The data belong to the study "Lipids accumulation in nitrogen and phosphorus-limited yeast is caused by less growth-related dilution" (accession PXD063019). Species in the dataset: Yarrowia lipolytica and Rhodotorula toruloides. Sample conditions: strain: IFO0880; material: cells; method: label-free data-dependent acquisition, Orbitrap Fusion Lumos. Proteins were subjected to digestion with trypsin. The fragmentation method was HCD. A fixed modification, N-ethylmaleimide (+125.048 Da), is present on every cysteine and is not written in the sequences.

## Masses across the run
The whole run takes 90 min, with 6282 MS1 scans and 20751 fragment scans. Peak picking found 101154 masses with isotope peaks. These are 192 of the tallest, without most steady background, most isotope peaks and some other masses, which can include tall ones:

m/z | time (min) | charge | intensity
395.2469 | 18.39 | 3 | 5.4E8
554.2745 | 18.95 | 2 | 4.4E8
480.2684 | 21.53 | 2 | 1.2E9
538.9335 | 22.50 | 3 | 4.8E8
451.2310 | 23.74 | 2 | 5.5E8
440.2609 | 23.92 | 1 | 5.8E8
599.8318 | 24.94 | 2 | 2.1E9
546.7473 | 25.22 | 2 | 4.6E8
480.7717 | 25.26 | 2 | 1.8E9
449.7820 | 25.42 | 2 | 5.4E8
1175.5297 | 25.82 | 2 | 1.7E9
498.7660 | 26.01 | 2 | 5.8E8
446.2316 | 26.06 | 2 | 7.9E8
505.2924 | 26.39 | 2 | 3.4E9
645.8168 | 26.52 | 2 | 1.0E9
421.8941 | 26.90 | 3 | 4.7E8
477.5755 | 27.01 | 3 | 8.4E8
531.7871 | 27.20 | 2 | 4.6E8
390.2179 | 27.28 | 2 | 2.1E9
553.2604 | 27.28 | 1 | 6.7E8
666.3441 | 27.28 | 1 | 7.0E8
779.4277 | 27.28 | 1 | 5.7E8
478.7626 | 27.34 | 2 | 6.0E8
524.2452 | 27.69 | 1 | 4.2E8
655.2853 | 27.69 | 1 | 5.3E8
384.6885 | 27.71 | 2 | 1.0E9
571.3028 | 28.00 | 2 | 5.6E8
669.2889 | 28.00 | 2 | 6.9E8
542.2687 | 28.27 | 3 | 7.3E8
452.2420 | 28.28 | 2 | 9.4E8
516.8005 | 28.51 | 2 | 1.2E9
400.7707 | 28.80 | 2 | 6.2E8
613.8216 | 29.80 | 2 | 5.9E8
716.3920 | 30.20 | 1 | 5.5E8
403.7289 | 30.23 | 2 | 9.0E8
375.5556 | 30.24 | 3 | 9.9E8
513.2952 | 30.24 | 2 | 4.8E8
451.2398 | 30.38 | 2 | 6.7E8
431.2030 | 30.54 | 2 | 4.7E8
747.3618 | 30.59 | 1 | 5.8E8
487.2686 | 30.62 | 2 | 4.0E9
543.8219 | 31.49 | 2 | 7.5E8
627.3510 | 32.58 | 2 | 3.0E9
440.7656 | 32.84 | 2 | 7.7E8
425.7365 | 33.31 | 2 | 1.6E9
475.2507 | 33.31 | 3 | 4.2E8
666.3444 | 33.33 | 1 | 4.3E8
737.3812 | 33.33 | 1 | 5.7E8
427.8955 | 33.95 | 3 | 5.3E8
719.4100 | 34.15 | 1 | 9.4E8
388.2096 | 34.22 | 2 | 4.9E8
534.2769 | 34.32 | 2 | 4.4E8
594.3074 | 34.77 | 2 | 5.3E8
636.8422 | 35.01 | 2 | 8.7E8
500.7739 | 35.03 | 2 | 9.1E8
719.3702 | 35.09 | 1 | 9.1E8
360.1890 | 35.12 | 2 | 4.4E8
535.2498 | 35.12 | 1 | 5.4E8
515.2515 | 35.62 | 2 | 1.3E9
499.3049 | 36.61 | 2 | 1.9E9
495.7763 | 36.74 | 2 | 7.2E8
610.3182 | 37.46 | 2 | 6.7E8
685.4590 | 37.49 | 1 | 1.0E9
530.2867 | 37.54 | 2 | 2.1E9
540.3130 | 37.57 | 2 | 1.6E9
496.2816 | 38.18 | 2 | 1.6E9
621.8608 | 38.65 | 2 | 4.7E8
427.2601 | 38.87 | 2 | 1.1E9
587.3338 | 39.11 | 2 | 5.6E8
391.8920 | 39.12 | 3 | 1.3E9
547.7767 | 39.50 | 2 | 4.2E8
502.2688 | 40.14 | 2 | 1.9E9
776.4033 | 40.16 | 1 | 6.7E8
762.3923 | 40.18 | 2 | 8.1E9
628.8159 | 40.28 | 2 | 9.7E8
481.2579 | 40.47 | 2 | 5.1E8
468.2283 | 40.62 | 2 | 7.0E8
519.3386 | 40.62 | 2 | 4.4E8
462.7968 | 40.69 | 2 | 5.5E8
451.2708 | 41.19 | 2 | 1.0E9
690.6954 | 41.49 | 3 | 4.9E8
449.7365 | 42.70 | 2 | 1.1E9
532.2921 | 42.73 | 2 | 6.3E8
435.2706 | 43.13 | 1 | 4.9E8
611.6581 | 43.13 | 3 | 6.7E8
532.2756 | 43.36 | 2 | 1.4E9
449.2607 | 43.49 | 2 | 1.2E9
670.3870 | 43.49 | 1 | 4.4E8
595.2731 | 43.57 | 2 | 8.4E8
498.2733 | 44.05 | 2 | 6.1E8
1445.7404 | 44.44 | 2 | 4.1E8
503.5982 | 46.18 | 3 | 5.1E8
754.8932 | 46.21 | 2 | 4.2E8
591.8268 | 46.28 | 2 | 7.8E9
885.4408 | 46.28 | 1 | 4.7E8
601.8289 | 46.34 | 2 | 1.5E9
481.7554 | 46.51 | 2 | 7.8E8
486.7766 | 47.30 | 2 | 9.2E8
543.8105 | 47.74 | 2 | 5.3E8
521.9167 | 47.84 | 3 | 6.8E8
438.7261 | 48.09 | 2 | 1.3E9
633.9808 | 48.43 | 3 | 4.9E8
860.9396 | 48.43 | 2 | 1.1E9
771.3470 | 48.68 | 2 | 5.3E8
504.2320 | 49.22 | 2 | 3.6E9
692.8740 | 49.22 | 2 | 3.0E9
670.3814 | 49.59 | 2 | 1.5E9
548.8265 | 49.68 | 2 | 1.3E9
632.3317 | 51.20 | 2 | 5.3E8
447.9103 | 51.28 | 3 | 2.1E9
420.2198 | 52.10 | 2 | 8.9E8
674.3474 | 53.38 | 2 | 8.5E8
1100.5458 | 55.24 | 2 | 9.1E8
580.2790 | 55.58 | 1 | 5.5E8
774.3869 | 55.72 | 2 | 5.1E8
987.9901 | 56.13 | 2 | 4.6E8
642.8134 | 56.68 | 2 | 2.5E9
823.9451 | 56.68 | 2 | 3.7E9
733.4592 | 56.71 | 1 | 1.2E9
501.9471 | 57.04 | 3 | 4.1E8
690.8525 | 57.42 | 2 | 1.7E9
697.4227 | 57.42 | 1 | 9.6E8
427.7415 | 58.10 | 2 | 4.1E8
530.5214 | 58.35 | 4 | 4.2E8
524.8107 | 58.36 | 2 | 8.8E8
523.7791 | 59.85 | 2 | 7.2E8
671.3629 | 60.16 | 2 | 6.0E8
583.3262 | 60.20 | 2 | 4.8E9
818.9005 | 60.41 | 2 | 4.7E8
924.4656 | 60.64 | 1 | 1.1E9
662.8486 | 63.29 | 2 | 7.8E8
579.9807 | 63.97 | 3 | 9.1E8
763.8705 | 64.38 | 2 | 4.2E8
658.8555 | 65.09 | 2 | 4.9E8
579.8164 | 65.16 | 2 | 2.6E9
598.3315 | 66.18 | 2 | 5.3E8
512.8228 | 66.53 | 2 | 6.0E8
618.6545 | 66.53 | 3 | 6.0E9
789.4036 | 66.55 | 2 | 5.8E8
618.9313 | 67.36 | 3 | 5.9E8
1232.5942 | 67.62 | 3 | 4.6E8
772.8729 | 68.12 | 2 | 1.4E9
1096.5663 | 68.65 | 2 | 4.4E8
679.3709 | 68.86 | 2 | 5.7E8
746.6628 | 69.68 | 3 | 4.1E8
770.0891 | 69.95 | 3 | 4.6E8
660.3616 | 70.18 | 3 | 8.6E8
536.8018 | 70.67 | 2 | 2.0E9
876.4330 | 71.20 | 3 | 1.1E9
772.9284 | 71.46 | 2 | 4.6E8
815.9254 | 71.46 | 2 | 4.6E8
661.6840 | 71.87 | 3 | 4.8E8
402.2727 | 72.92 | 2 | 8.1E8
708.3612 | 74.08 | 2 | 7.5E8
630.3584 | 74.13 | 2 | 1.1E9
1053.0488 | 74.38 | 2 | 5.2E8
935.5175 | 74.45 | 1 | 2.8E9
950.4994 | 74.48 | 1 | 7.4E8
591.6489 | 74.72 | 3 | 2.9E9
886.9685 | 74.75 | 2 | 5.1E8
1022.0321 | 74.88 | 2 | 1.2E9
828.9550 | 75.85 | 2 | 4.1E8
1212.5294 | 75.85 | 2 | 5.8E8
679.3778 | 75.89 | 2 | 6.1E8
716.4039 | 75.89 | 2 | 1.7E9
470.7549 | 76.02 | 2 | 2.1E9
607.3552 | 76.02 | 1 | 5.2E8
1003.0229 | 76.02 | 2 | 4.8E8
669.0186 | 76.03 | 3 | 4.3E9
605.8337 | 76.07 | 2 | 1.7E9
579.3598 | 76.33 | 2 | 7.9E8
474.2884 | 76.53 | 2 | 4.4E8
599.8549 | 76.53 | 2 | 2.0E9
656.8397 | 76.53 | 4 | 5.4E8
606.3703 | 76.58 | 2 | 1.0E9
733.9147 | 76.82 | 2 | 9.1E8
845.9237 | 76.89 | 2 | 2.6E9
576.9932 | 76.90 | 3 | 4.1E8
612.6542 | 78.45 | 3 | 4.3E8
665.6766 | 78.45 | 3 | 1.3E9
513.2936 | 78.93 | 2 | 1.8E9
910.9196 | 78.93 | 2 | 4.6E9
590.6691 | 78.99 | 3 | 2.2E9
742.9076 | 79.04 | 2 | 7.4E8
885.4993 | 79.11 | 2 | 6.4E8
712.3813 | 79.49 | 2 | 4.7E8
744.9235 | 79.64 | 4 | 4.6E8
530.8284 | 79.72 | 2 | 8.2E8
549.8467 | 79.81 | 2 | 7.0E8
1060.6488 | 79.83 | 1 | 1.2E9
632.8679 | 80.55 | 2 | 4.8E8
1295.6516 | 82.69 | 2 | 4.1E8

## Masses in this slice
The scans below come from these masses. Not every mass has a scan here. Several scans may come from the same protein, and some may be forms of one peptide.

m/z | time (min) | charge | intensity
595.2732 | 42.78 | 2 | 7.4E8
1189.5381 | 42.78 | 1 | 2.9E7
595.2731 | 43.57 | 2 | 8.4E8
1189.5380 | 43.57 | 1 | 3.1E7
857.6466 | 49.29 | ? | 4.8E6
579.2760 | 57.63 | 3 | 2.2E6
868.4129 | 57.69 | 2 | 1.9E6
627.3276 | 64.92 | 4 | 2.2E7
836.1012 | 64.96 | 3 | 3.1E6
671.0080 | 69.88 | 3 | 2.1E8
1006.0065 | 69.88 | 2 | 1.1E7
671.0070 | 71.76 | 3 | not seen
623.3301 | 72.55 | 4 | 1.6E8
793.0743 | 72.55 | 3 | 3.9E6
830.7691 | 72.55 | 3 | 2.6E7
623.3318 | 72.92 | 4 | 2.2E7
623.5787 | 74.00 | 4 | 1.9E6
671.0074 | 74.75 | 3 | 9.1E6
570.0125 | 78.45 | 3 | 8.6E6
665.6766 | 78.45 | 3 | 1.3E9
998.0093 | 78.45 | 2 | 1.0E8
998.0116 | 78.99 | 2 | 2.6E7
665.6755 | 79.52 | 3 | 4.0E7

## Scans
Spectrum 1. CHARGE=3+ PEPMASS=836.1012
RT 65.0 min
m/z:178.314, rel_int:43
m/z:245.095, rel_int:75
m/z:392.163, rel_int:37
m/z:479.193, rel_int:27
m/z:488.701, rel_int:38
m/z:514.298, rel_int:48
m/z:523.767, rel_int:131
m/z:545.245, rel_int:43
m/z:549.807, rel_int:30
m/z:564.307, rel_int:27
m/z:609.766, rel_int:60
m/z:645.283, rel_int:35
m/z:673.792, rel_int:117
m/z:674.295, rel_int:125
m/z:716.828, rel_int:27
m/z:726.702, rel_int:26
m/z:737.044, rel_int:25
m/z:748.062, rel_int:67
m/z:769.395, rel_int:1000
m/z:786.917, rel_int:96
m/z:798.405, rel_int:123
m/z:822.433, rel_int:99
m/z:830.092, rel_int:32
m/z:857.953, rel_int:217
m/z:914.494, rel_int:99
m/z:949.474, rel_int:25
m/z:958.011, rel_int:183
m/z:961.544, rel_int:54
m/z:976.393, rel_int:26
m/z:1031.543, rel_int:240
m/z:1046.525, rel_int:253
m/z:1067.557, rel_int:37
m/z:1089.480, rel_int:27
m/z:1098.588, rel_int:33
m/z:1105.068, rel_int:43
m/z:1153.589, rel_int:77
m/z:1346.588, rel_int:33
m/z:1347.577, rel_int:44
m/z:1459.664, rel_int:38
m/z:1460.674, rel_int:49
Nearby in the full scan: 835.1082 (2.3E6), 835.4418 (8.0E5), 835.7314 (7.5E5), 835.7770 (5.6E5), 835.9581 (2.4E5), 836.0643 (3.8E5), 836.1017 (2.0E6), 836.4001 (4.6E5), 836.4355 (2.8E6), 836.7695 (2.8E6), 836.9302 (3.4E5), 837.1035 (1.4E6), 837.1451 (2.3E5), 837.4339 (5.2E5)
Annotated peaks: 514.298 [y5] | 961.544 [y9] | 549.807 [y10++ +H] | 786.917 [y15++] | 822.433 [y16++ +A] | 857.953 [y17++ +A] | 914.494 [y18++ +I] | 958.011 [y19++ +S] | 1031.543 [y20++ +F] | 1105.068 [y21++ +M[+15.9949]] | 737.044 [y21+++] | 1153.589 [y22++ +P] | 769.395 [y22+++] | 798.405 [y23+++ +S] | 830.092 [parent-H2O+++] | 392.163 [int(PM[+15.9949]F)] | 479.193 [int(SPM[+15.9949]F)]
Best hit: ISPM[+15.9949]FSIAAGFGNVHGVYKPGNVK (fairly high, 90%)
Source protein: fructose-bisphosphate aldolase (FGENESH: predicted gene_7.294, A0A0K3CGG0)

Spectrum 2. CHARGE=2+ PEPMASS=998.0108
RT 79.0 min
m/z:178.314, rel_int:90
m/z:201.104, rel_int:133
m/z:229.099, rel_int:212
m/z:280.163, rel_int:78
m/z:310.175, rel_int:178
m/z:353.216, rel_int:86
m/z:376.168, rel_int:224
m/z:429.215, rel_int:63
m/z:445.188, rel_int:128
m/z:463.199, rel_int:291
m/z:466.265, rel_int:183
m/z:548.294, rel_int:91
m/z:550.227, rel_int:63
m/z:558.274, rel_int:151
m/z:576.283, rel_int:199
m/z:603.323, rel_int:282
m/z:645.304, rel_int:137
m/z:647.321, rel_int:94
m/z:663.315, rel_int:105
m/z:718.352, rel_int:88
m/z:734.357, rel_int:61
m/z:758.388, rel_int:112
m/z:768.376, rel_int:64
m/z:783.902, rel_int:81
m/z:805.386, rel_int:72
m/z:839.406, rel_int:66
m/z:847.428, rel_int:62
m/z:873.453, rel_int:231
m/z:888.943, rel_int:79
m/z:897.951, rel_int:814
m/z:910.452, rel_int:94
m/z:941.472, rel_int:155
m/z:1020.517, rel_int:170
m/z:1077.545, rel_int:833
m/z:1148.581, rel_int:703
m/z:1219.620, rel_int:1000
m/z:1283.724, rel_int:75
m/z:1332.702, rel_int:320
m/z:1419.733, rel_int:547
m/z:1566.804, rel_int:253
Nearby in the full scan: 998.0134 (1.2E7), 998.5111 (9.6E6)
Annotated peaks: 310.175 [y2 +YK] | 466.265 [y4 +GV] | 603.323 [y5 +H] | 873.453 [y8 +GNV] | 1020.517 [y9 +F] | 1077.545 [y10 +G] | 1148.581 [y11 +A] | 1219.620 [y12 +A] | 1332.702 [y13 +I] | 1419.733 [y14 +S] | 1566.804 [y15 +F] | 783.902 [y15++] | 897.951 [y17++ +PM] | 941.472 [y18++ +S] | 429.215 [b4] | 576.283 [b5 +F] | 663.315 [b6 +S] | 847.428 [b8 +IA] | 888.943 [y17-H2O++] | 280.163 [b3-H2O] | 558.274 [b5-H2O] | 645.304 [b6-H2O] | 758.388 [b7-H2O] | 201.104 [int(PM-CO)] | 229.099 [int(PM)] | 376.168 [int(PMF)] | 463.199 [int(SPMF)] | 647.321 [int(PMFSIA)]
Best hit: ISPMFSIAAGFGNVHGVYK (high, 99%)
Source protein: fructose-bisphosphate aldolase (FGENESH: predicted gene_7.294, A0A0K3CGG0)

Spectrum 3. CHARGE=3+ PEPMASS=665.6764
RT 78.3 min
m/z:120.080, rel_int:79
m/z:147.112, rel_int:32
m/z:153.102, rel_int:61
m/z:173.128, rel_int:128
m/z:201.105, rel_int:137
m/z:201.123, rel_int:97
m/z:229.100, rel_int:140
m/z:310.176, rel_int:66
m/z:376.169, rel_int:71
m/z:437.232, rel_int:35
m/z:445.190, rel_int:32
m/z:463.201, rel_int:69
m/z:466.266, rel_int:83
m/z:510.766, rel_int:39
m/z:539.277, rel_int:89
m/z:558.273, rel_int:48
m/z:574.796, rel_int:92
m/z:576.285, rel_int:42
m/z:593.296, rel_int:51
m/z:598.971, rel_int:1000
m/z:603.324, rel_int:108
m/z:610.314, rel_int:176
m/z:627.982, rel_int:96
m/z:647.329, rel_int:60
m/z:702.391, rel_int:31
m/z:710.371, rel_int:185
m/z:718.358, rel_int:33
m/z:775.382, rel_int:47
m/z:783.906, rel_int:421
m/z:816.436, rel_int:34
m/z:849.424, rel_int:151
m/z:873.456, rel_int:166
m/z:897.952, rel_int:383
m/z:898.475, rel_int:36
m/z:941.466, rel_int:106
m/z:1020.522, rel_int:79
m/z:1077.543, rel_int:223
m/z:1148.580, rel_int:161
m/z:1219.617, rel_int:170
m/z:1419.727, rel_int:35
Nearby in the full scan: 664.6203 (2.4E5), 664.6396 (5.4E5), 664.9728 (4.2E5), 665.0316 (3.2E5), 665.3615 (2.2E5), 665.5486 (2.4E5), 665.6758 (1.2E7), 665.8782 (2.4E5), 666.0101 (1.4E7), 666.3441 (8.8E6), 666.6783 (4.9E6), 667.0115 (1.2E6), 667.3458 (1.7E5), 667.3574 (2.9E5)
The same neutral mass as scan 2, in a different charge state. Shared peaks include scan 2's y9, y10, y11, y12, y14, y15++, y17++ and y18++.
Annotated peaks: 147.112 [y1 +K] | 310.176 [y2 +Y] | 466.266 [y4 +GV] | 603.324 [y5 +H] | 702.391 [y6 +V] | 816.436 [y7 +N] | 873.456 [y8 +G] | 437.232 [y8++] | 1020.522 [y9 +F] | 510.766 [y9++] | 1077.543 [y10 +G] | 539.277 [y10++] | 1148.580 [y11 +A] | 574.796 [y11++] | 1219.617 [y12 +A] | 610.314 [y12++] | 1419.727 [y14 +SI] | 710.371 [y14++] | 783.906 [y15++ +F] | 849.424 [y16++ +M] | 897.952 [y17++ +P] | 598.971 [y17+++] | 941.466 [y18++ +S] | 627.982 [y18+++] | 201.123 [b2 +IS] | 576.285 [b5 +PMF] | 558.273 [b5-H2O] | 173.128 [a2] | 201.105 [int(PM-CO)] | 229.100 [int(PM)] | 376.169 [int(PMF)] | 463.201 [int(SPMF)] | 120.080 [imm F]
Best hit: ISPMFSIAAGFGNVHGVYK (high, 99%)
Source protein: fructose-bisphosphate aldolase (FGENESH: predicted gene_7.294, A0A0K3CGG0)

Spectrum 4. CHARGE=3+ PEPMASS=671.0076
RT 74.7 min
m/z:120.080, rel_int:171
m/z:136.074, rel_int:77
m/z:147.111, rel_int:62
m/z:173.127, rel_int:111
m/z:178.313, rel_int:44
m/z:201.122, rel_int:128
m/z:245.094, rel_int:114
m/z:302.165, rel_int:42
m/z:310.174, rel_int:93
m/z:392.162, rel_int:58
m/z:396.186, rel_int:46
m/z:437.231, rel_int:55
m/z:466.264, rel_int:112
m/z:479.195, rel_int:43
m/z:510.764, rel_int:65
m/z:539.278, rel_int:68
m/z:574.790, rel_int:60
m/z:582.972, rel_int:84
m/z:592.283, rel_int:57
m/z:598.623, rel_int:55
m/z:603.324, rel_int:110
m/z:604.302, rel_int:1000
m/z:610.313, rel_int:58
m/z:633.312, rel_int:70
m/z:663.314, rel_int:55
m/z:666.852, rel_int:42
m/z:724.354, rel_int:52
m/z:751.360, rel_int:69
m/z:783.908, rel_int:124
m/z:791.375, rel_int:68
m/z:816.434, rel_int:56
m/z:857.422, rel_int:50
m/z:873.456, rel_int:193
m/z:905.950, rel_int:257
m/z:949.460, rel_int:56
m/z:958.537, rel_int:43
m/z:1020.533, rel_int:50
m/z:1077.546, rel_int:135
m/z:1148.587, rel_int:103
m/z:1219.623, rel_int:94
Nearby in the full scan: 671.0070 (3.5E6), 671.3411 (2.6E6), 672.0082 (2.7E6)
Against scan 3, this peptide measures about 15.99 Da heavier. Recurring here: scan 3's y9++, y10, y10++, y11, y11++, y12, y12++ and y15++. Shifted by that mass, divided by the ion's charge: that scan's b5 to 592.283, y16++ to 857.422, y17++ to 905.950, y17+++ to 604.302, y18++ to 949.460.
Annotated peaks: 147.111 [y1 +K] | 310.174 [y2 +Y] | 466.264 [y4 +GV] | 603.324 [y5 +H] | 302.165 [y5++] | 816.434 [y7 +NV] | 873.456 [y8 +G] | 437.231 [y8++] | 1020.533 [y9 +F] | 510.764 [y9++] | 1077.546 [y10 +G] | 539.278 [y10++] | 1148.587 [y11 +A] | 574.790 [y11++] | 1219.623 [y12 +A] | 610.313 [y12++] | 666.852 [y13++ +I] | 783.908 [y15++ +FS] | 857.422 [y16++ +M[+15.9949]] | 905.950 [y17++ +P] | 604.302 [y17+++] | 949.460 [y18++ +S] | 633.312 [y18+++] | 201.122 [b2 +IS] | 592.283 [b5 +PM[+15.9949]F] | 173.127 [a2] | 245.094 [int(PM[+15.9949])] | 392.162 [int(PM[+15.9949]F)] | 479.195 [int(SPM[+15.9949]F)] | 663.314 [int(PM[+15.9949]FSIA)] | 120.080 [imm F] | 136.074 [imm Y]
Best hit: ISPM[+15.9949]FSIAAGFGNVHGVYK (high, 98%)
Source protein: fructose-bisphosphate aldolase (FGENESH: predicted gene_7.294, A0A0K3CGG0)

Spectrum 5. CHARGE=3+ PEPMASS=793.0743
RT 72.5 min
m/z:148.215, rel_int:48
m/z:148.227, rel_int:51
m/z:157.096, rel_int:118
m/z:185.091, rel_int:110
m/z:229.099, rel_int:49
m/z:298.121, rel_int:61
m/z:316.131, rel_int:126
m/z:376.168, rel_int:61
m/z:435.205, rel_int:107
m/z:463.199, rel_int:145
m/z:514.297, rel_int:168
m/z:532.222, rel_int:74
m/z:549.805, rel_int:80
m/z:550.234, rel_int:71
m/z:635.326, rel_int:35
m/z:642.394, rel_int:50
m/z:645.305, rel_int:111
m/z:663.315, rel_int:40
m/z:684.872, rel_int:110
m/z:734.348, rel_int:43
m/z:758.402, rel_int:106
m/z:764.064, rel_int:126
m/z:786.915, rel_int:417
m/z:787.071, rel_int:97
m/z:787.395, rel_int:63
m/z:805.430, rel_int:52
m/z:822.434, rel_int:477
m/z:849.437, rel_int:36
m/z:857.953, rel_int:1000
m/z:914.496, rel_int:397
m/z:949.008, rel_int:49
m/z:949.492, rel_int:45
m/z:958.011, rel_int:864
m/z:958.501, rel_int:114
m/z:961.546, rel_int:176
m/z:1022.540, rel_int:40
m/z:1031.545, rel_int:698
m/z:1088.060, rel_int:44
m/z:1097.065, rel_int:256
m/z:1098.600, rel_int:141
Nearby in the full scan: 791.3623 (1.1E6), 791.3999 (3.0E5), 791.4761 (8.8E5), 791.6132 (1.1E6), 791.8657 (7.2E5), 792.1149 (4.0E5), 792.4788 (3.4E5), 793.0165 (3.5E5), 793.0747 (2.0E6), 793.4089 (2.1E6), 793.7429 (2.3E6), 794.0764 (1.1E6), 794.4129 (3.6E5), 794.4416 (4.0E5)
Relative to scan 1, this peptide measures about 129.08 Da lighter. Recurring here: that scan's y9, y10++, y15++, y16++, y17++, y18++, y19++ and y20++.
Annotated peaks: 514.297 [y5] | 642.394 [y6 +K] | 961.546 [y9 +GVY] | 1098.600 [y10 +H] | 549.805 [y10++] | 684.872 [y13++ +GNV] | 758.402 [y14++ +F] | 786.915 [y15++ +G] | 822.434 [y16++ +A] | 857.953 [y17++ +A] | 914.496 [y18++ +I] | 958.011 [y19++ +S] | 1031.545 [y20++ +F] | 1097.065 [y21++ +M] | 764.064 [y22+++ +P] | 185.091 [b2 +SP] | 316.131 [b3 +M] | 463.199 [b4 +F] | 550.234 [b5 +S] | 663.315 [b6 +I] | 734.348 [b7 +A] | 849.437 [y17-NH3++] | 949.008 [y19-H2O++] | 949.492 [y19-NH3++] | 1022.540 [y20-H2O++] | 1088.060 [y21-H2O++] | 298.121 [b3-H2O] | 532.222 [b5-H2O] | 645.305 [b6-H2O] | 157.096 [a2] | 435.205 [a4] | 787.071 [parent-H2O+++] | 787.395 [parent-NH3+++] | 229.099 [int(PM)] | 376.168 [int(PMF)]
Best hit: SPMFSIAAGFGNVHGVYKPGNVK (high, 99%)
Source protein: fructose-bisphosphate aldolase (FGENESH: predicted gene_7.294, A0A0K3CGG0)

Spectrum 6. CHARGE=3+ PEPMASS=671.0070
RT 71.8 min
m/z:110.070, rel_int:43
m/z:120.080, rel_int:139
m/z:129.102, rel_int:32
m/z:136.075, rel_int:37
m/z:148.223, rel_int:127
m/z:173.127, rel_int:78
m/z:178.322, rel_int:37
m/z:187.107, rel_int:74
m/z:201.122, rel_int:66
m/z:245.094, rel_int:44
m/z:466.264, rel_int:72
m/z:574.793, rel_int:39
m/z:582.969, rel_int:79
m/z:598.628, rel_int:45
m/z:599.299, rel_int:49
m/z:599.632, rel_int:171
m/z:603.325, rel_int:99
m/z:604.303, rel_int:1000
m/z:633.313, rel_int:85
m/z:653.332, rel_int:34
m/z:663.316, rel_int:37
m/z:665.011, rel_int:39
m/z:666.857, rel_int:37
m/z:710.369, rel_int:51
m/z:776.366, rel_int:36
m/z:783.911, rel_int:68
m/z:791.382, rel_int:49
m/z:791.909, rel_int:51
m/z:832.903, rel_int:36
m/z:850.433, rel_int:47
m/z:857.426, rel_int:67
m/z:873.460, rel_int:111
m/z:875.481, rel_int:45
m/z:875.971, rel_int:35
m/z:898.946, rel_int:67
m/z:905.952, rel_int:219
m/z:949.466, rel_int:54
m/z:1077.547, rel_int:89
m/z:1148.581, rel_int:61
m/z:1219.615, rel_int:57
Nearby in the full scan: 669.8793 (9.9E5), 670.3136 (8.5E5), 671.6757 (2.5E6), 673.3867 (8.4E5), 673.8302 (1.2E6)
The same precursor as scan 4, but 3 min earlier. The peaks in common include that scan's y12, y13++, y15++, y16++, y17++, y17+++, y18++ and y18+++.
Annotated peaks: 466.264 [y4] | 603.325 [y5 +H] | 873.460 [y8 +GNV] | 1077.547 [y10 +GF] | 1148.581 [y11 +A] | 574.793 [y11++] | 1219.615 [y12 +A] | 666.857 [y13++ +I] | 710.369 [y14++ +S] | 783.911 [y15++ +F] | 857.426 [y16++ +M[+15.9949]] | 905.952 [y17++ +P] | 604.303 [y17+++] | 949.466 [y18++ +S] | 633.313 [y18+++] | 201.122 [b2 +IS] | 129.102 [y1-H2O] | 173.127 [a2] | 665.011 [parent-H2O+++] | 663.316 [int(PM[+15.9949]FSIA)] | 110.070 [imm H] | 120.080 [imm F] | 136.075 [imm Y]
Best hit: ISPM[+15.9949]FSIAAGFGNVHGVYK (high, 98%)
Source protein: fructose-bisphosphate aldolase (FGENESH: predicted gene_7.294, A0A0K3CGG0)

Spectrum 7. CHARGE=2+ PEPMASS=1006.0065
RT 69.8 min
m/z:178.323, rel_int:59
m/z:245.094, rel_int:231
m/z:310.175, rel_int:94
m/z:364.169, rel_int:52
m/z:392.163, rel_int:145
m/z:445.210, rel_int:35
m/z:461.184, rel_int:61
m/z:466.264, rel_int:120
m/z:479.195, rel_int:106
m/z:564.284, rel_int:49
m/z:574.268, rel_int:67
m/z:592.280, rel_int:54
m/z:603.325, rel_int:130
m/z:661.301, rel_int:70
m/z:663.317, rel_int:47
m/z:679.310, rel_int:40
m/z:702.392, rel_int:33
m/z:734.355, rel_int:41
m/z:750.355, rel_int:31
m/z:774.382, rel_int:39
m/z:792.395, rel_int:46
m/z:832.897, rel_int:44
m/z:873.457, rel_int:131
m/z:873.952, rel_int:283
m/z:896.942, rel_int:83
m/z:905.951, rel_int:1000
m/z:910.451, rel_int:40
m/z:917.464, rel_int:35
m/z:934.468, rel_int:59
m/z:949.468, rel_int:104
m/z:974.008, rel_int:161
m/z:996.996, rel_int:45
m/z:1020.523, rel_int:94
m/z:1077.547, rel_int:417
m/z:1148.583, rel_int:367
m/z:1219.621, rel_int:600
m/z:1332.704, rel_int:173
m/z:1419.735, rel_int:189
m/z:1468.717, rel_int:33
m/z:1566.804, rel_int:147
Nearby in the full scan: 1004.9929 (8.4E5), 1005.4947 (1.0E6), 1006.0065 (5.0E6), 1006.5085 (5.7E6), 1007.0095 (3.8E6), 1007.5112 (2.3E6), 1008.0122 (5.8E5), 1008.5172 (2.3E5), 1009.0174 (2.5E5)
Same neutral mass as scan 6, at another charge, but 2 min earlier. Shared peaks include scan 6's y4, y5, y8, y10, y11, y12, y17++ and y18++.
Annotated peaks: 310.175 [y2 +YK] | 466.264 [y4 +GV] | 603.325 [y5 +H] | 702.392 [y6 +V] | 873.457 [y8 +GN] | 1020.523 [y9 +F] | 1077.547 [y10 +G] | 1148.583 [y11 +A] | 1219.621 [y12 +A] | 1332.704 [y13 +I] | 1419.735 [y14 +S] | 1566.804 [y15 +F] | 905.951 [y17++ +PM[+15.9949]] | 949.468 [y18++ +S] | 445.210 [b4] | 592.280 [b5 +F] | 679.310 [b6 +S] | 792.395 [b7 +I] | 934.468 [b9 +AA] | 873.952 [y17-CH4SO++] | 896.942 [y17-H2O++] | 917.464 [y18-CH4SO++] | 574.268 [b5-H2O] | 661.301 [b6-H2O] | 774.382 [b7-H2O] | 564.284 [a5] | 974.008 [parent-CH4SO++] | 996.996 [parent-H2O++] | 245.094 [int(PM[+15.9949])] | 392.163 [int(PM[+15.9949]F)] | 479.195 [int(SPM[+15.9949]F)] | 663.317 [int(PM[+15.9949]FSIA)]
Best hit: ISPM[+15.9949]FSIAAGFGNVHGVYK (fairly high, 95%)
Source protein: fructose-bisphosphate aldolase (FGENESH: predicted gene_7.294, A0A0K3CGG0)

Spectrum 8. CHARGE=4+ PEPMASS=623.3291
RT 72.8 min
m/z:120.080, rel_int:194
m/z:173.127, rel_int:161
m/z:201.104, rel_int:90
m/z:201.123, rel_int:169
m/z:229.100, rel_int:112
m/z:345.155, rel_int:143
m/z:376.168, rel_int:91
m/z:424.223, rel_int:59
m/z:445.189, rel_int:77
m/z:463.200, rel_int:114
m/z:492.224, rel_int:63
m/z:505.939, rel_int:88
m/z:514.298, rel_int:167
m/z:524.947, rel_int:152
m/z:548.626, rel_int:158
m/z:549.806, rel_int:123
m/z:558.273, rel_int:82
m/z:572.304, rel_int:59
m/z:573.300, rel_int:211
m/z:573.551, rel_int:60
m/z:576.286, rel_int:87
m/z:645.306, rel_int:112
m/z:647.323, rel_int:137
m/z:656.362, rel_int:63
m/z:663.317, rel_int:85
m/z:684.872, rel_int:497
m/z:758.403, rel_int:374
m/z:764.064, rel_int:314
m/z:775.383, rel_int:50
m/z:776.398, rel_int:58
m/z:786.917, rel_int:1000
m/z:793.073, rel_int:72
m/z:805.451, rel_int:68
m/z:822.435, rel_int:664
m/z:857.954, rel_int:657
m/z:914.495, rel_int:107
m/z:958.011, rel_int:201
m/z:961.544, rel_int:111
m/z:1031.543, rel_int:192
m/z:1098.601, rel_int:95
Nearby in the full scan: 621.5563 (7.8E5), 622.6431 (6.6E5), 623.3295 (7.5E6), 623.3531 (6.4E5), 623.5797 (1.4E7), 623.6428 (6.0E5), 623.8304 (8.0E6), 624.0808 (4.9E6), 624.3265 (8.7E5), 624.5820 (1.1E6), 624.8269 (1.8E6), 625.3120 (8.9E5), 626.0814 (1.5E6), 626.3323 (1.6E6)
Compared with scan 1, this peptide measures about 15.99 Da lighter. The peaks in common include scan 1's y9, y10++, y15++, y16++, y17++, y18++, y19++ and y20++. Moved by the same mass, divided by the ion's charge: that scan's y22+++ to 764.064, y23+++ to 793.073.
Annotated peaks: 514.298 [y5] | 805.451 [y7 +YK] | 961.544 [y9 +GV] | 1098.601 [y10 +H] | 549.806 [y10++] | 656.362 [y12++ +NV] | 684.872 [y13++ +G] | 758.403 [y14++ +F] | 505.939 [y14+++] | 786.917 [y15++ +G] | 524.947 [y15+++] | 822.435 [y16++ +A] | 548.626 [y16+++] | 857.954 [y17++ +A] | 572.304 [y17+++] | 914.495 [y18++ +I] | 958.011 [y19++ +S] | 1031.543 [y20++ +F] | 764.064 [y22+++ +PM] | 573.300 [y22++++] | 793.073 [y23+++ +S] | 201.123 [b2 +IS] | 576.286 [b5 +PMF] | 663.317 [b6 +S] | 776.398 [b7 +I] | 558.273 [b5-H2O] | 645.306 [b6-H2O] | 173.127 [a2] | 201.104 [int(PM-CO)] | 229.100 [int(PM)] | 376.168 [int(PMF)] | 463.200 [int(SPMF)] | 647.323 [int(PMFSIA)] | 120.080 [imm F] | 573.551 [y22++++ isotope]
Best hit: ISPMFSIAAGFGNVHGVYKPGNVK (high, 99%)
Source protein: fructose-bisphosphate aldolase (FGENESH: predicted gene_7.294, A0A0K3CGG0)

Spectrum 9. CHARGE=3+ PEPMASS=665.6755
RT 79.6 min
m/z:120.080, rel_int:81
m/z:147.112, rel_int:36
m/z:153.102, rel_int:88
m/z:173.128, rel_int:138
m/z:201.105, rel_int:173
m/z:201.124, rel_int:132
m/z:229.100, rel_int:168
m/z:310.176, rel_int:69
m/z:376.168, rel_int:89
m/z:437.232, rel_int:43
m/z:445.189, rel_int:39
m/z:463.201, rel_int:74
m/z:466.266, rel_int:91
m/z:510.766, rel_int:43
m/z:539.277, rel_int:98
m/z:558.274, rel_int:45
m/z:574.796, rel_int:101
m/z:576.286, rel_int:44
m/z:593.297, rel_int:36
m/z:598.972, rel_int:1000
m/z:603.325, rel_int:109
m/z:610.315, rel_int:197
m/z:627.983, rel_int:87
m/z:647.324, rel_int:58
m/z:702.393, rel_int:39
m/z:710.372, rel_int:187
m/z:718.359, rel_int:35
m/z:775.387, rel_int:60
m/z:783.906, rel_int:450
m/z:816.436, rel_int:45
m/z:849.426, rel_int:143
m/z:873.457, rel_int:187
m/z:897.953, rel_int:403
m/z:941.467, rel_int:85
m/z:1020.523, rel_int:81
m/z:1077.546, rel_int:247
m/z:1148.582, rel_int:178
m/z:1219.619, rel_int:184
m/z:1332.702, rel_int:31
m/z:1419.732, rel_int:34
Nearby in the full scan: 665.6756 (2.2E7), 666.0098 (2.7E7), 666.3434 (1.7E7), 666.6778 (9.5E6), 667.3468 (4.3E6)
Same neutral mass as scan 2, in a different charge state. Shared peaks include that scan's y10, y11, y12, y13, y14, y15++, y17++ and y18++.
Annotated peaks: 147.112 [y1 +K] | 310.176 [y2 +Y] | 466.266 [y4 +GV] | 603.325 [y5 +H] | 702.393 [y6 +V] | 816.436 [y7 +N] | 873.457 [y8 +G] | 437.232 [y8++] | 1020.523 [y9 +F] | 510.766 [y9++] | 1077.546 [y10 +G] | 539.277 [y10++] | 1148.582 [y11 +A] | 574.796 [y11++] | 1219.619 [y12 +A] | 610.315 [y12++] | 1332.702 [y13 +I] | 1419.732 [y14 +S] | 710.372 [y14++] | 783.906 [y15++ +F] | 849.426 [y16++ +M] | 897.953 [y17++ +P] | 598.972 [y17+++] | 941.467 [y18++ +S] | 627.983 [y18+++] | 201.124 [b2 +IS] | 576.286 [b5 +PMF] | 775.387 [y15-NH3++] | 558.274 [b5-H2O] | 173.128 [a2] | 201.105 [int(PM-CO)] | 229.100 [int(PM)] | 376.168 [int(PMF)] | 463.201 [int(SPMF)] | 647.324 [int(PMFSIA)] | 120.080 [imm F]
Best hit: ISPMFSIAAGFGNVHGVYK (high, 99%)
Source protein: fructose-bisphosphate aldolase (FGENESH: predicted gene_7.294, A0A0K3CGG0)

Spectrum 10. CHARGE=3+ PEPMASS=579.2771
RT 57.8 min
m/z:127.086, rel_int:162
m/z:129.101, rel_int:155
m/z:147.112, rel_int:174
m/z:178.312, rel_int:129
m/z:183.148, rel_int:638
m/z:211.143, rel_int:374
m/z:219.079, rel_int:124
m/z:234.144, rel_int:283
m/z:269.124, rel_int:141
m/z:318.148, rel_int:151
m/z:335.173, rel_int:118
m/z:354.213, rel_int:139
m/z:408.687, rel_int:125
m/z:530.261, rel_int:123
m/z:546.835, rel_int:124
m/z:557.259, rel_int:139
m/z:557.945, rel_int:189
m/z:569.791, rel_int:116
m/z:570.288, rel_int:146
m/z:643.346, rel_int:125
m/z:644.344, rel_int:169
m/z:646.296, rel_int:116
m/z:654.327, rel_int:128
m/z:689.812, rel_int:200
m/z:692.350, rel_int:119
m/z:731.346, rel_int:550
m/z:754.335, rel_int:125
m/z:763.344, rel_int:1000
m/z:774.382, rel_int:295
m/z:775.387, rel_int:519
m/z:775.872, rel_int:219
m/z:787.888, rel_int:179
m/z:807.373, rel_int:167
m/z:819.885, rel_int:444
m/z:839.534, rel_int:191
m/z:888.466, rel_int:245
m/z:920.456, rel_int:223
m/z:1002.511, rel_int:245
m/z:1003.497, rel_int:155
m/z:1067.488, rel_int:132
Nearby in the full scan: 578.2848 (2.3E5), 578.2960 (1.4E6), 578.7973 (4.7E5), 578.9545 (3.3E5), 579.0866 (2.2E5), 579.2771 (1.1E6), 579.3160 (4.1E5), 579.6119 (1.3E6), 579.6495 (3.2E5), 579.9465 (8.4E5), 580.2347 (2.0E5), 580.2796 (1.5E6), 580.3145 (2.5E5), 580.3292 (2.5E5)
Annotated peaks: 147.112 [y1 +K] | 234.144 [y2 +S] | 692.350 [y6] | 807.373 [y7 +D] | 920.456 [y8 +L] | 1067.488 [y9 +M[+15.9949]] | 646.296 [y11++ +SH] | 689.812 [y12++ +S] | 763.344 [y13++ +F] | 819.885 [y14++ +L] | 211.143 [b2 +PL] | 335.173 [b6++] | 408.687 [b7++ +M[+15.9949]] | 129.101 [y1-H2O] | 1003.497 [y9-CH4SO] | 731.346 [y13-CH4SO++] | 754.335 [y13-H2O++] | 787.888 [y14-CH4SO++] | 570.288 [b10-H2O++] | 183.148 [a2] | 557.945 [parent-CH4SO+++]
Best hit: PLFSSHM[+15.9949]LDLSEESK (high, 99%)
Source protein: fructose-bisphosphate aldolase (FGENESH: predicted gene_7.294, A0A0K3CGG0)

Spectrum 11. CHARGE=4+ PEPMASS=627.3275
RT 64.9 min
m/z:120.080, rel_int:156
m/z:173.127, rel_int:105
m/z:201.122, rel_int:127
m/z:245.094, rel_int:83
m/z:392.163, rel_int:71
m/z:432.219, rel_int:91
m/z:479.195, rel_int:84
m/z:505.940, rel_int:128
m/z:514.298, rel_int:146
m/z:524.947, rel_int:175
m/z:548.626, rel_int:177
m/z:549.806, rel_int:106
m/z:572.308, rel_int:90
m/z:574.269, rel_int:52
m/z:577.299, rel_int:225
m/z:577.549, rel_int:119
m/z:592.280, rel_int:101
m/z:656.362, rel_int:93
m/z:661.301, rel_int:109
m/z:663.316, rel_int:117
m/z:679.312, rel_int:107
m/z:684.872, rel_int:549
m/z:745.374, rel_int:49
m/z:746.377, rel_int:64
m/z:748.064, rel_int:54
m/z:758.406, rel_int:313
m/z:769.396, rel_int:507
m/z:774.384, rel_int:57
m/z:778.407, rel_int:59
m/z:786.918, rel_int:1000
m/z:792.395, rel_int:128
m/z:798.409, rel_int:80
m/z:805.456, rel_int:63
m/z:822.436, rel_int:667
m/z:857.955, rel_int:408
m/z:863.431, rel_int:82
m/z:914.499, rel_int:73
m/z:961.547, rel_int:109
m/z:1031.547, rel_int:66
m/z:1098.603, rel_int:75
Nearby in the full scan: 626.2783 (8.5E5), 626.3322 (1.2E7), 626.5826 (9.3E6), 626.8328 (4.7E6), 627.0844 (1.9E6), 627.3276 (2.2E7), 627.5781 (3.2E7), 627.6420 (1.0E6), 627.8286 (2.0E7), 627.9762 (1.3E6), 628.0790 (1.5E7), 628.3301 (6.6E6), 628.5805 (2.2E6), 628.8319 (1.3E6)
Same neutral mass as scan 1, in a different charge state and at about the same time. Recurring here: that scan's y10++, y15++, y16++, y17++, y18++, y20++, y22+++ and y23+++.
Annotated peaks: 514.298 [y5] | 805.456 [y7 +YK] | 961.547 [y9 +GV] | 1098.603 [y10 +H] | 549.806 [y10++] | 656.362 [y12++ +NV] | 684.872 [y13++ +G] | 758.406 [y14++ +F] | 505.940 [y14+++] | 786.918 [y15++ +G] | 524.947 [y15+++] | 822.436 [y16++ +A] | 548.626 [y16+++] | 857.955 [y17++ +A] | 572.308 [y17+++] | 914.499 [y18++ +I] | 1031.547 [y20++ +FS] | 769.396 [y22+++ +PM[+15.9949]] | 577.299 [y22++++] | 798.409 [y23+++ +S] | 201.122 [b2 +IS] | 592.280 [b5 +PM[+15.9949]F] | 679.312 [b6 +S] | 792.395 [b7 +I] | 863.431 [b8 +A] | 778.407 [y15-NH3++] | 574.269 [b5-H2O] | 661.301 [b6-H2O] | 774.384 [b7-H2O] | 173.127 [a2] | 245.094 [int(PM[+15.9949])] | 392.163 [int(PM[+15.9949]F)] | 479.195 [int(SPM[+15.9949]F)] | 663.316 [int(PM[+15.9949]FSIA)] | 120.080 [imm F] | 577.549 [y22++++ isotope]
Best hit: ISPM[+15.9949]FSIAAGFGNVHGVYKPGNVK (high, 99%)
Source protein: fructose-bisphosphate aldolase (FGENESH: predicted gene_7.294, A0A0K3CGG0)

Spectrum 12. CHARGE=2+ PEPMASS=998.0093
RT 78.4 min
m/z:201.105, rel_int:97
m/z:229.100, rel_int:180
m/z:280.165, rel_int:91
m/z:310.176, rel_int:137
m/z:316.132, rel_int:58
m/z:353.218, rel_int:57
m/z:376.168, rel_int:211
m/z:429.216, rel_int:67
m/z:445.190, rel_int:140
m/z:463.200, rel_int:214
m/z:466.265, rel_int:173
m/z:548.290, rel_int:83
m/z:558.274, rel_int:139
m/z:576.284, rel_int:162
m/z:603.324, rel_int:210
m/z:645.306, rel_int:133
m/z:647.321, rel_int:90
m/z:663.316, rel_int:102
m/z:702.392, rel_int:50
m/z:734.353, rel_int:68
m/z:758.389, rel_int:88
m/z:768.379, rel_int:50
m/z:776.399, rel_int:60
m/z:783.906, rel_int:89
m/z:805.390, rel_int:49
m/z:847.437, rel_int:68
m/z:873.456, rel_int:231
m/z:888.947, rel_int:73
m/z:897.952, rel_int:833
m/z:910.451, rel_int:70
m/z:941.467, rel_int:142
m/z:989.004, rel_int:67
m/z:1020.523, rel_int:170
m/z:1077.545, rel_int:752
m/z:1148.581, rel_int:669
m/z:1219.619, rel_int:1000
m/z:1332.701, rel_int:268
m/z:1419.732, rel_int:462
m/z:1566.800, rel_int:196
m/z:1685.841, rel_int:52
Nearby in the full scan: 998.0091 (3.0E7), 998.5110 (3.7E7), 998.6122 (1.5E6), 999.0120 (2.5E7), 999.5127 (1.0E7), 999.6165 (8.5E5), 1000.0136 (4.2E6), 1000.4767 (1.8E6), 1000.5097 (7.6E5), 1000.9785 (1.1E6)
Same neutral mass as scan 9, in a different charge state. Shared peaks include that scan's y10, y11, y12, y13, y14, y15++, y17++ and y18++.
Annotated peaks: 310.176 [y2 +YK] | 466.265 [y4 +GV] | 603.324 [y5 +H] | 702.392 [y6 +V] | 873.456 [y8 +GN] | 1020.523 [y9 +F] | 1077.545 [y10 +G] | 1148.581 [y11 +A] | 1219.619 [y12 +A] | 1332.701 [y13 +I] | 1419.732 [y14 +S] | 1566.800 [y15 +F] | 783.906 [y15++] | 897.952 [y17++ +PM] | 941.467 [y18++ +S] | 429.216 [b4] | 576.284 [b5 +F] | 663.316 [b6 +S] | 776.399 [b7 +I] | 847.437 [b8 +A] | 1685.841 [b17] | 888.947 [y17-H2O++] | 280.165 [b3-H2O] | 558.274 [b5-H2O] | 645.306 [b6-H2O] | 758.389 [b7-H2O] | 548.290 [a5] | 989.004 [parent-H2O++] | 201.105 [int(PM-CO)] | 229.100 [int(PM)] | 316.132 [int(SPM)] | 376.168 [int(PMF)] | 463.200 [int(SPMF)] | 647.321 [int(PMFSIA)]
Best hit: ISPMFSIAAGFGNVHGVYK (high, 99%)
Source protein: fructose-bisphosphate aldolase (FGENESH: predicted gene_7.294, A0A0K3CGG0)

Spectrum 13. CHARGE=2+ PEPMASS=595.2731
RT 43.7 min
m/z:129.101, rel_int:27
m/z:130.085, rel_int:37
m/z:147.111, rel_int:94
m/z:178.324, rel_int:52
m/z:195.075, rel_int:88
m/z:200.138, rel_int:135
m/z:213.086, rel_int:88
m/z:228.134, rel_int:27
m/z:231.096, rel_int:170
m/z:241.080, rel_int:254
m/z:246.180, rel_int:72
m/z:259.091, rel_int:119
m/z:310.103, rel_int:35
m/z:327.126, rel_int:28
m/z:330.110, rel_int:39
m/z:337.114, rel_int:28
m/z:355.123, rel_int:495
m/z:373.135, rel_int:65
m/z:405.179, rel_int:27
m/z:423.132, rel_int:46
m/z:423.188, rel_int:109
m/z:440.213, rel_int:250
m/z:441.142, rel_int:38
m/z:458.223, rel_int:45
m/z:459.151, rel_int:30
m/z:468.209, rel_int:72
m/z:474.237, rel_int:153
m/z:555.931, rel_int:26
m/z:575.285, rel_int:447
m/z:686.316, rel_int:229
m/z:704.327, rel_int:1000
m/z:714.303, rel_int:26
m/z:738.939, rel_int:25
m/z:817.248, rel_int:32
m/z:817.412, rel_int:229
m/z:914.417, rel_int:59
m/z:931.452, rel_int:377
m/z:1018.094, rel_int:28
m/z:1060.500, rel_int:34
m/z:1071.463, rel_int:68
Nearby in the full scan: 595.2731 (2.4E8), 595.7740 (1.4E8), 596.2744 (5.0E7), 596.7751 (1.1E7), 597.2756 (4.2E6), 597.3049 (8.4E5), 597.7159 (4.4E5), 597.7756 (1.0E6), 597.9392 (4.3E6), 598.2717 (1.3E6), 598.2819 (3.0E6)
Annotated peaks: 147.111 [y1 +K] | 246.180 [y2 +V] | 474.237 [y3 +C] | 575.285 [y4 +T] | 704.327 [y5 +E] | 817.412 [y6 +I] | 931.452 [y7 +N] | 1060.500 [y8 +E] | 259.091 [b2 +EE] | 373.135 [b3 +N] | 129.101 [y1-H2O] | 130.085 [y1-NH3] | 686.316 [y5-H2O] | 241.080 [b2-H2O] | 355.123 [b3-H2O] | 468.209 [b4-H2O] | 231.096 [a2] | 200.138 [int(NI-CO)] | 228.134 [int(NI)] | 330.110 [int(TC)] | 441.142 [int(ETC-H2O)] | 458.223 [int(NIET)] | 459.151 [int(ETC)]
Best hit: EENIETCVK (high, 99%)
Source protein: fructose-bisphosphate aldolase (FGENESH: predicted gene_7.294, A0A0K3CGG0)

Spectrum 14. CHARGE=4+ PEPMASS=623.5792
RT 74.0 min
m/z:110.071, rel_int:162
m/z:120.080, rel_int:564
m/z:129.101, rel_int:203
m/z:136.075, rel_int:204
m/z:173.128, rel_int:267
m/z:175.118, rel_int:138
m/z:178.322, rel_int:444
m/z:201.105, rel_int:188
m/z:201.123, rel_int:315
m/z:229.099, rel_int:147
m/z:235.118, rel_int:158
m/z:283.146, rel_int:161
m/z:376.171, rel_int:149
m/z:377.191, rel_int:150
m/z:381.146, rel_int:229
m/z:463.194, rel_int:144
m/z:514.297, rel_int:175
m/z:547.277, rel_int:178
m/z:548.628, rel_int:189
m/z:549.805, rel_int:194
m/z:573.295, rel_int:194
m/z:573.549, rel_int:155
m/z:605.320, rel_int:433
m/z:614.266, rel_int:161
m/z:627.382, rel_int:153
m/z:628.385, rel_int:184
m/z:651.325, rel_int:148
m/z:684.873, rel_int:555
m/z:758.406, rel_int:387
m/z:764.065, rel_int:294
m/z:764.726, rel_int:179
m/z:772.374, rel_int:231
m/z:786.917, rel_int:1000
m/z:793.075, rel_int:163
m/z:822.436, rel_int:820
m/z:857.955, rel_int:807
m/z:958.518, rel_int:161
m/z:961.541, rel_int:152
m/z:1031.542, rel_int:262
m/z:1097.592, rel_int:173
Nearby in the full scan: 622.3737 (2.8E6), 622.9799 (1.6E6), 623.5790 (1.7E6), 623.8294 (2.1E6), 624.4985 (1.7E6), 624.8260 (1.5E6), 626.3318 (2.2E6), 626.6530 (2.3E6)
Annotated peaks: 514.297 [y5] | 961.541 [y9] | 549.805 [y10++ +H] | 684.873 [y13++ +GNV] | 758.406 [y14++ +F] | 786.917 [y15++ +G] | 822.436 [y16++ +A] | 548.628 [y16+++] | 857.955 [y17++ +A] | 1031.542 [y20++ +FSI] | 764.065 [y22+++ +PM] | 793.075 [y23+++ +S] | 201.123 [b2 +IS] | 129.101 [y1-H2O] | 173.128 [a2] | 201.105 [int(PM-CO)] | 229.099 [int(PM)] | 376.171 [int(PMF)] | 110.071 [imm H] | 120.080 [imm F] | 136.075 [imm Y]
Best hit: ISPMFSIAAGFGNVHGVYKPGNVK picked at isotope +1 (fairly high, 90%)
Source protein: fructose-bisphosphate aldolase (FGENESH: predicted gene_7.294, A0A0K3CGG0)

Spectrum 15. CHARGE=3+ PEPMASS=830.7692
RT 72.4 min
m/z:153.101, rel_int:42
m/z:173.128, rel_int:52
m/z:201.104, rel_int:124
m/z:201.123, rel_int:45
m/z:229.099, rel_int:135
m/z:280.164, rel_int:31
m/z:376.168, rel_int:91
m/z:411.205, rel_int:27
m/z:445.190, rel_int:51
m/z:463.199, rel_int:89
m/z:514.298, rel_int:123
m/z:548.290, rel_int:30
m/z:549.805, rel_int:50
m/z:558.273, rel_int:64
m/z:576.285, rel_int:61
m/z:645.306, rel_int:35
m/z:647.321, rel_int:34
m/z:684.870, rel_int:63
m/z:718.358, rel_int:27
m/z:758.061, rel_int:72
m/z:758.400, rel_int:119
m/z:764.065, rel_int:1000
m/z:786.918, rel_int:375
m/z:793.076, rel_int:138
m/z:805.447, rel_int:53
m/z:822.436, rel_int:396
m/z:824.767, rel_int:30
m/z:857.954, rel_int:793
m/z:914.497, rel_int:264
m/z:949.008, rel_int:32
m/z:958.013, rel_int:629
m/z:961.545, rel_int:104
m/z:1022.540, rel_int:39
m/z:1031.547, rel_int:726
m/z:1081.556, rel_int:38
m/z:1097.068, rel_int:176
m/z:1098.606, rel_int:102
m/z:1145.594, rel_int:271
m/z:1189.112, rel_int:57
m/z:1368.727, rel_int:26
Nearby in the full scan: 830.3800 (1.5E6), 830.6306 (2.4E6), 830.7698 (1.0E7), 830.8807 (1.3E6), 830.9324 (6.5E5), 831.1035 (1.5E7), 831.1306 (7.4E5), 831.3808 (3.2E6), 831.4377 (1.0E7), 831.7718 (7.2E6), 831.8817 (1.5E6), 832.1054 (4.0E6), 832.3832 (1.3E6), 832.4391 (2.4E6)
Same neutral mass as scan 8, at another charge and at about the same time. Recurring here: scan 8's y15++, y16++, y17++, y18++, y19++, y20++, y22+++ and y23+++.
Annotated peaks: 514.298 [y5] | 961.545 [y9] | 1098.606 [y10 +H] | 549.805 [y10++] | 1368.727 [y13 +GNV] | 684.870 [y13++] | 758.400 [y14++ +F] | 786.918 [y15++ +G] | 822.436 [y16++ +A] | 857.954 [y17++ +A] | 914.497 [y18++ +I] | 958.013 [y19++ +S] | 1031.547 [y20++ +F] | 1097.068 [y21++ +M] | 1145.594 [y22++ +P] | 764.065 [y22+++] | 1189.112 [y23++ +S] | 793.076 [y23+++] | 201.123 [b2 +IS] | 576.285 [b5 +PMF] | 949.008 [y19-H2O++] | 1022.540 [y20-H2O++] | 280.164 [b3-H2O] | 411.205 [b4-H2O] | 558.273 [b5-H2O] | 645.306 [b6-H2O] | 173.128 [a2] | 548.290 [a5] | 824.767 [parent-H2O+++] | 201.104 [int(PM-CO)] | 229.099 [int(PM)] | 376.168 [int(PMF)] | 463.199 [int(SPMF)] | 647.321 [int(PMFSIA)]
Best hit: ISPMFSIAAGFGNVHGVYKPGNVK (high, 99%)
Source protein: fructose-bisphosphate aldolase (FGENESH: predicted gene_7.294, A0A0K3CGG0)

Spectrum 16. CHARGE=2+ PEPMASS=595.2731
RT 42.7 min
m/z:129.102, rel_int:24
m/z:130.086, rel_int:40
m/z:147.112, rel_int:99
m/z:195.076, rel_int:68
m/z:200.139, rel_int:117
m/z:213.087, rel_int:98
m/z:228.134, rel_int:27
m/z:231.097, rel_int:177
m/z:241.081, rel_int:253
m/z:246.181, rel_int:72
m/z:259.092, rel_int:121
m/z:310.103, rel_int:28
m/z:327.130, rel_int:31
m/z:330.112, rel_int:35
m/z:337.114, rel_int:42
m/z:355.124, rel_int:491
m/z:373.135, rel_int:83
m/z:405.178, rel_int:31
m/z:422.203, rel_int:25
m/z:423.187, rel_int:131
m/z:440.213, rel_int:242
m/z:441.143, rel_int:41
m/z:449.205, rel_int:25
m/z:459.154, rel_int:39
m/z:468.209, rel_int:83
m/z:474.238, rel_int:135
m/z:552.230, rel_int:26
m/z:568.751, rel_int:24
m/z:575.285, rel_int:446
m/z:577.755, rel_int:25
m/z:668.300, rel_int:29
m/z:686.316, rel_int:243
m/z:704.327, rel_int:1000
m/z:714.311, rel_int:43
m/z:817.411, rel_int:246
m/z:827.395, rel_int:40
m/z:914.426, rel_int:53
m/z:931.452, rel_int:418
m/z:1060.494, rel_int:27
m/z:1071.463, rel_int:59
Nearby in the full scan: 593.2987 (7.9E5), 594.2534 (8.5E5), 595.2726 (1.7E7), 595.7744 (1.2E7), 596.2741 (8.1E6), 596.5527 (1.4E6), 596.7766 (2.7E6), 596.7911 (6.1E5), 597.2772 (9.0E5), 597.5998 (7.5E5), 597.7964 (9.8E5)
The same precursor as scan 13. Recurring here: that scan's y1, y2, y3, y4, y5, y6, y7 and y8.
Annotated peaks: 147.112 [y1 +K] | 246.181 [y2 +V] | 474.238 [y3 +C] | 575.285 [y4 +T] | 704.327 [y5 +E] | 817.411 [y6 +I] | 931.452 [y7 +N] | 1060.494 [y8 +E] | 259.092 [b2 +EE] | 373.135 [b3 +N] | 129.102 [y1-H2O] | 130.086 [y1-NH3] | 686.316 [y5-H2O] | 914.426 [y7-NH3] | 241.081 [b2-H2O] | 355.124 [b3-H2O] | 468.209 [b4-H2O] | 231.097 [a2] | 200.139 [int(NI-CO)] | 228.134 [int(NI)] | 330.112 [int(TC)] | 441.143 [int(ETC-H2O)] | 459.154 [int(ETC)]
Best hit: EENIETCVK (high, 99%)
Source protein: fructose-bisphosphate aldolase (FGENESH: predicted gene_7.294, A0A0K3CGG0)

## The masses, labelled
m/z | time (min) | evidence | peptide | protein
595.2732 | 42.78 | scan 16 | EENIETCVK | fructose-bisphosphate aldolase (A0A0K3CGG0)
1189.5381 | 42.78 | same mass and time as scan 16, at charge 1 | EENIETCVK | fructose-bisphosphate aldolase (A0A0K3CGG0)
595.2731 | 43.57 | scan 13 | EENIETCVK | fructose-bisphosphate aldolase (A0A0K3CGG0)
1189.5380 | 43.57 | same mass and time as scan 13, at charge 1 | EENIETCVK | fructose-bisphosphate aldolase (A0A0K3CGG0)
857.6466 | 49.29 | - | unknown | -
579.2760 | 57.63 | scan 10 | PLFSSHM[+15.9949]LDLSEESK | fructose-bisphosphate aldolase (A0A0K3CGG0)
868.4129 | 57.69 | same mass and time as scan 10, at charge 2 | PLFSSHM[+15.9949]LDLSEESK | fructose-bisphosphate aldolase (A0A0K3CGG0)
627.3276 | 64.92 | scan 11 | ISPM[+15.9949]FSIAAGFGNVHGVYKPGNVK | fructose-bisphosphate aldolase (A0A0K3CGG0)
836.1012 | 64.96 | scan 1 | ISPM[+15.9949]FSIAAGFGNVHGVYKPGNVK | fructose-bisphosphate aldolase (A0A0K3CGG0)
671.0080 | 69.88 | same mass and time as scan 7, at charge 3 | ISPM[+15.9949]FSIAAGFGNVHGVYK | fructose-bisphosphate aldolase (A0A0K3CGG0)
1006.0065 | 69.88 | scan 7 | ISPM[+15.9949]FSIAAGFGNVHGVYK | fructose-bisphosphate aldolase (A0A0K3CGG0)
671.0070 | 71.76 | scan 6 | ISPM[+15.9949]FSIAAGFGNVHGVYK | fructose-bisphosphate aldolase (A0A0K3CGG0)
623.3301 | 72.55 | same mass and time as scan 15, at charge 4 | ISPMFSIAAGFGNVHGVYKPGNVK | fructose-bisphosphate aldolase (A0A0K3CGG0)
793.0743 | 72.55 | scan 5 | SPMFSIAAGFGNVHGVYKPGNVK | fructose-bisphosphate aldolase (A0A0K3CGG0)
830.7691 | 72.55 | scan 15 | ISPMFSIAAGFGNVHGVYKPGNVK | fructose-bisphosphate aldolase (A0A0K3CGG0)
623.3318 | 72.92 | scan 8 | ISPMFSIAAGFGNVHGVYKPGNVK | fructose-bisphosphate aldolase (A0A0K3CGG0)
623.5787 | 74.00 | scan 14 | ISPMFSIAAGFGNVHGVYKPGNVK picked at isotope +1 | fructose-bisphosphate aldolase (A0A0K3CGG0)
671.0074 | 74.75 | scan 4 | ISPM[+15.9949]FSIAAGFGNVHGVYK | fructose-bisphosphate aldolase (A0A0K3CGG0)
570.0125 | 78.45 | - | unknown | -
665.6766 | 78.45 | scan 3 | ISPMFSIAAGFGNVHGVYK | fructose-bisphosphate aldolase (A0A0K3CGG0)
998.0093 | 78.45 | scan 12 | ISPMFSIAAGFGNVHGVYK | fructose-bisphosphate aldolase (A0A0K3CGG0)
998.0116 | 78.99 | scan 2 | ISPMFSIAAGFGNVHGVYK | fructose-bisphosphate aldolase (A0A0K3CGG0)
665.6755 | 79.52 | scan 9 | ISPMFSIAAGFGNVHGVYK | fructose-bisphosphate aldolase (A0A0K3CGG0)

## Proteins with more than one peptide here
- Scans 1, 2, 3, 4, 5, 6, 7, 8, 9, 10, 11, 12, 13, 14, 15 and 16: 5 peptides of fructose-bisphosphate aldolase (FGENESH: predicted gene_7.294, A0A0K3CGG0). These scans cover residues 482-505 and 558-581 of its 705 residues.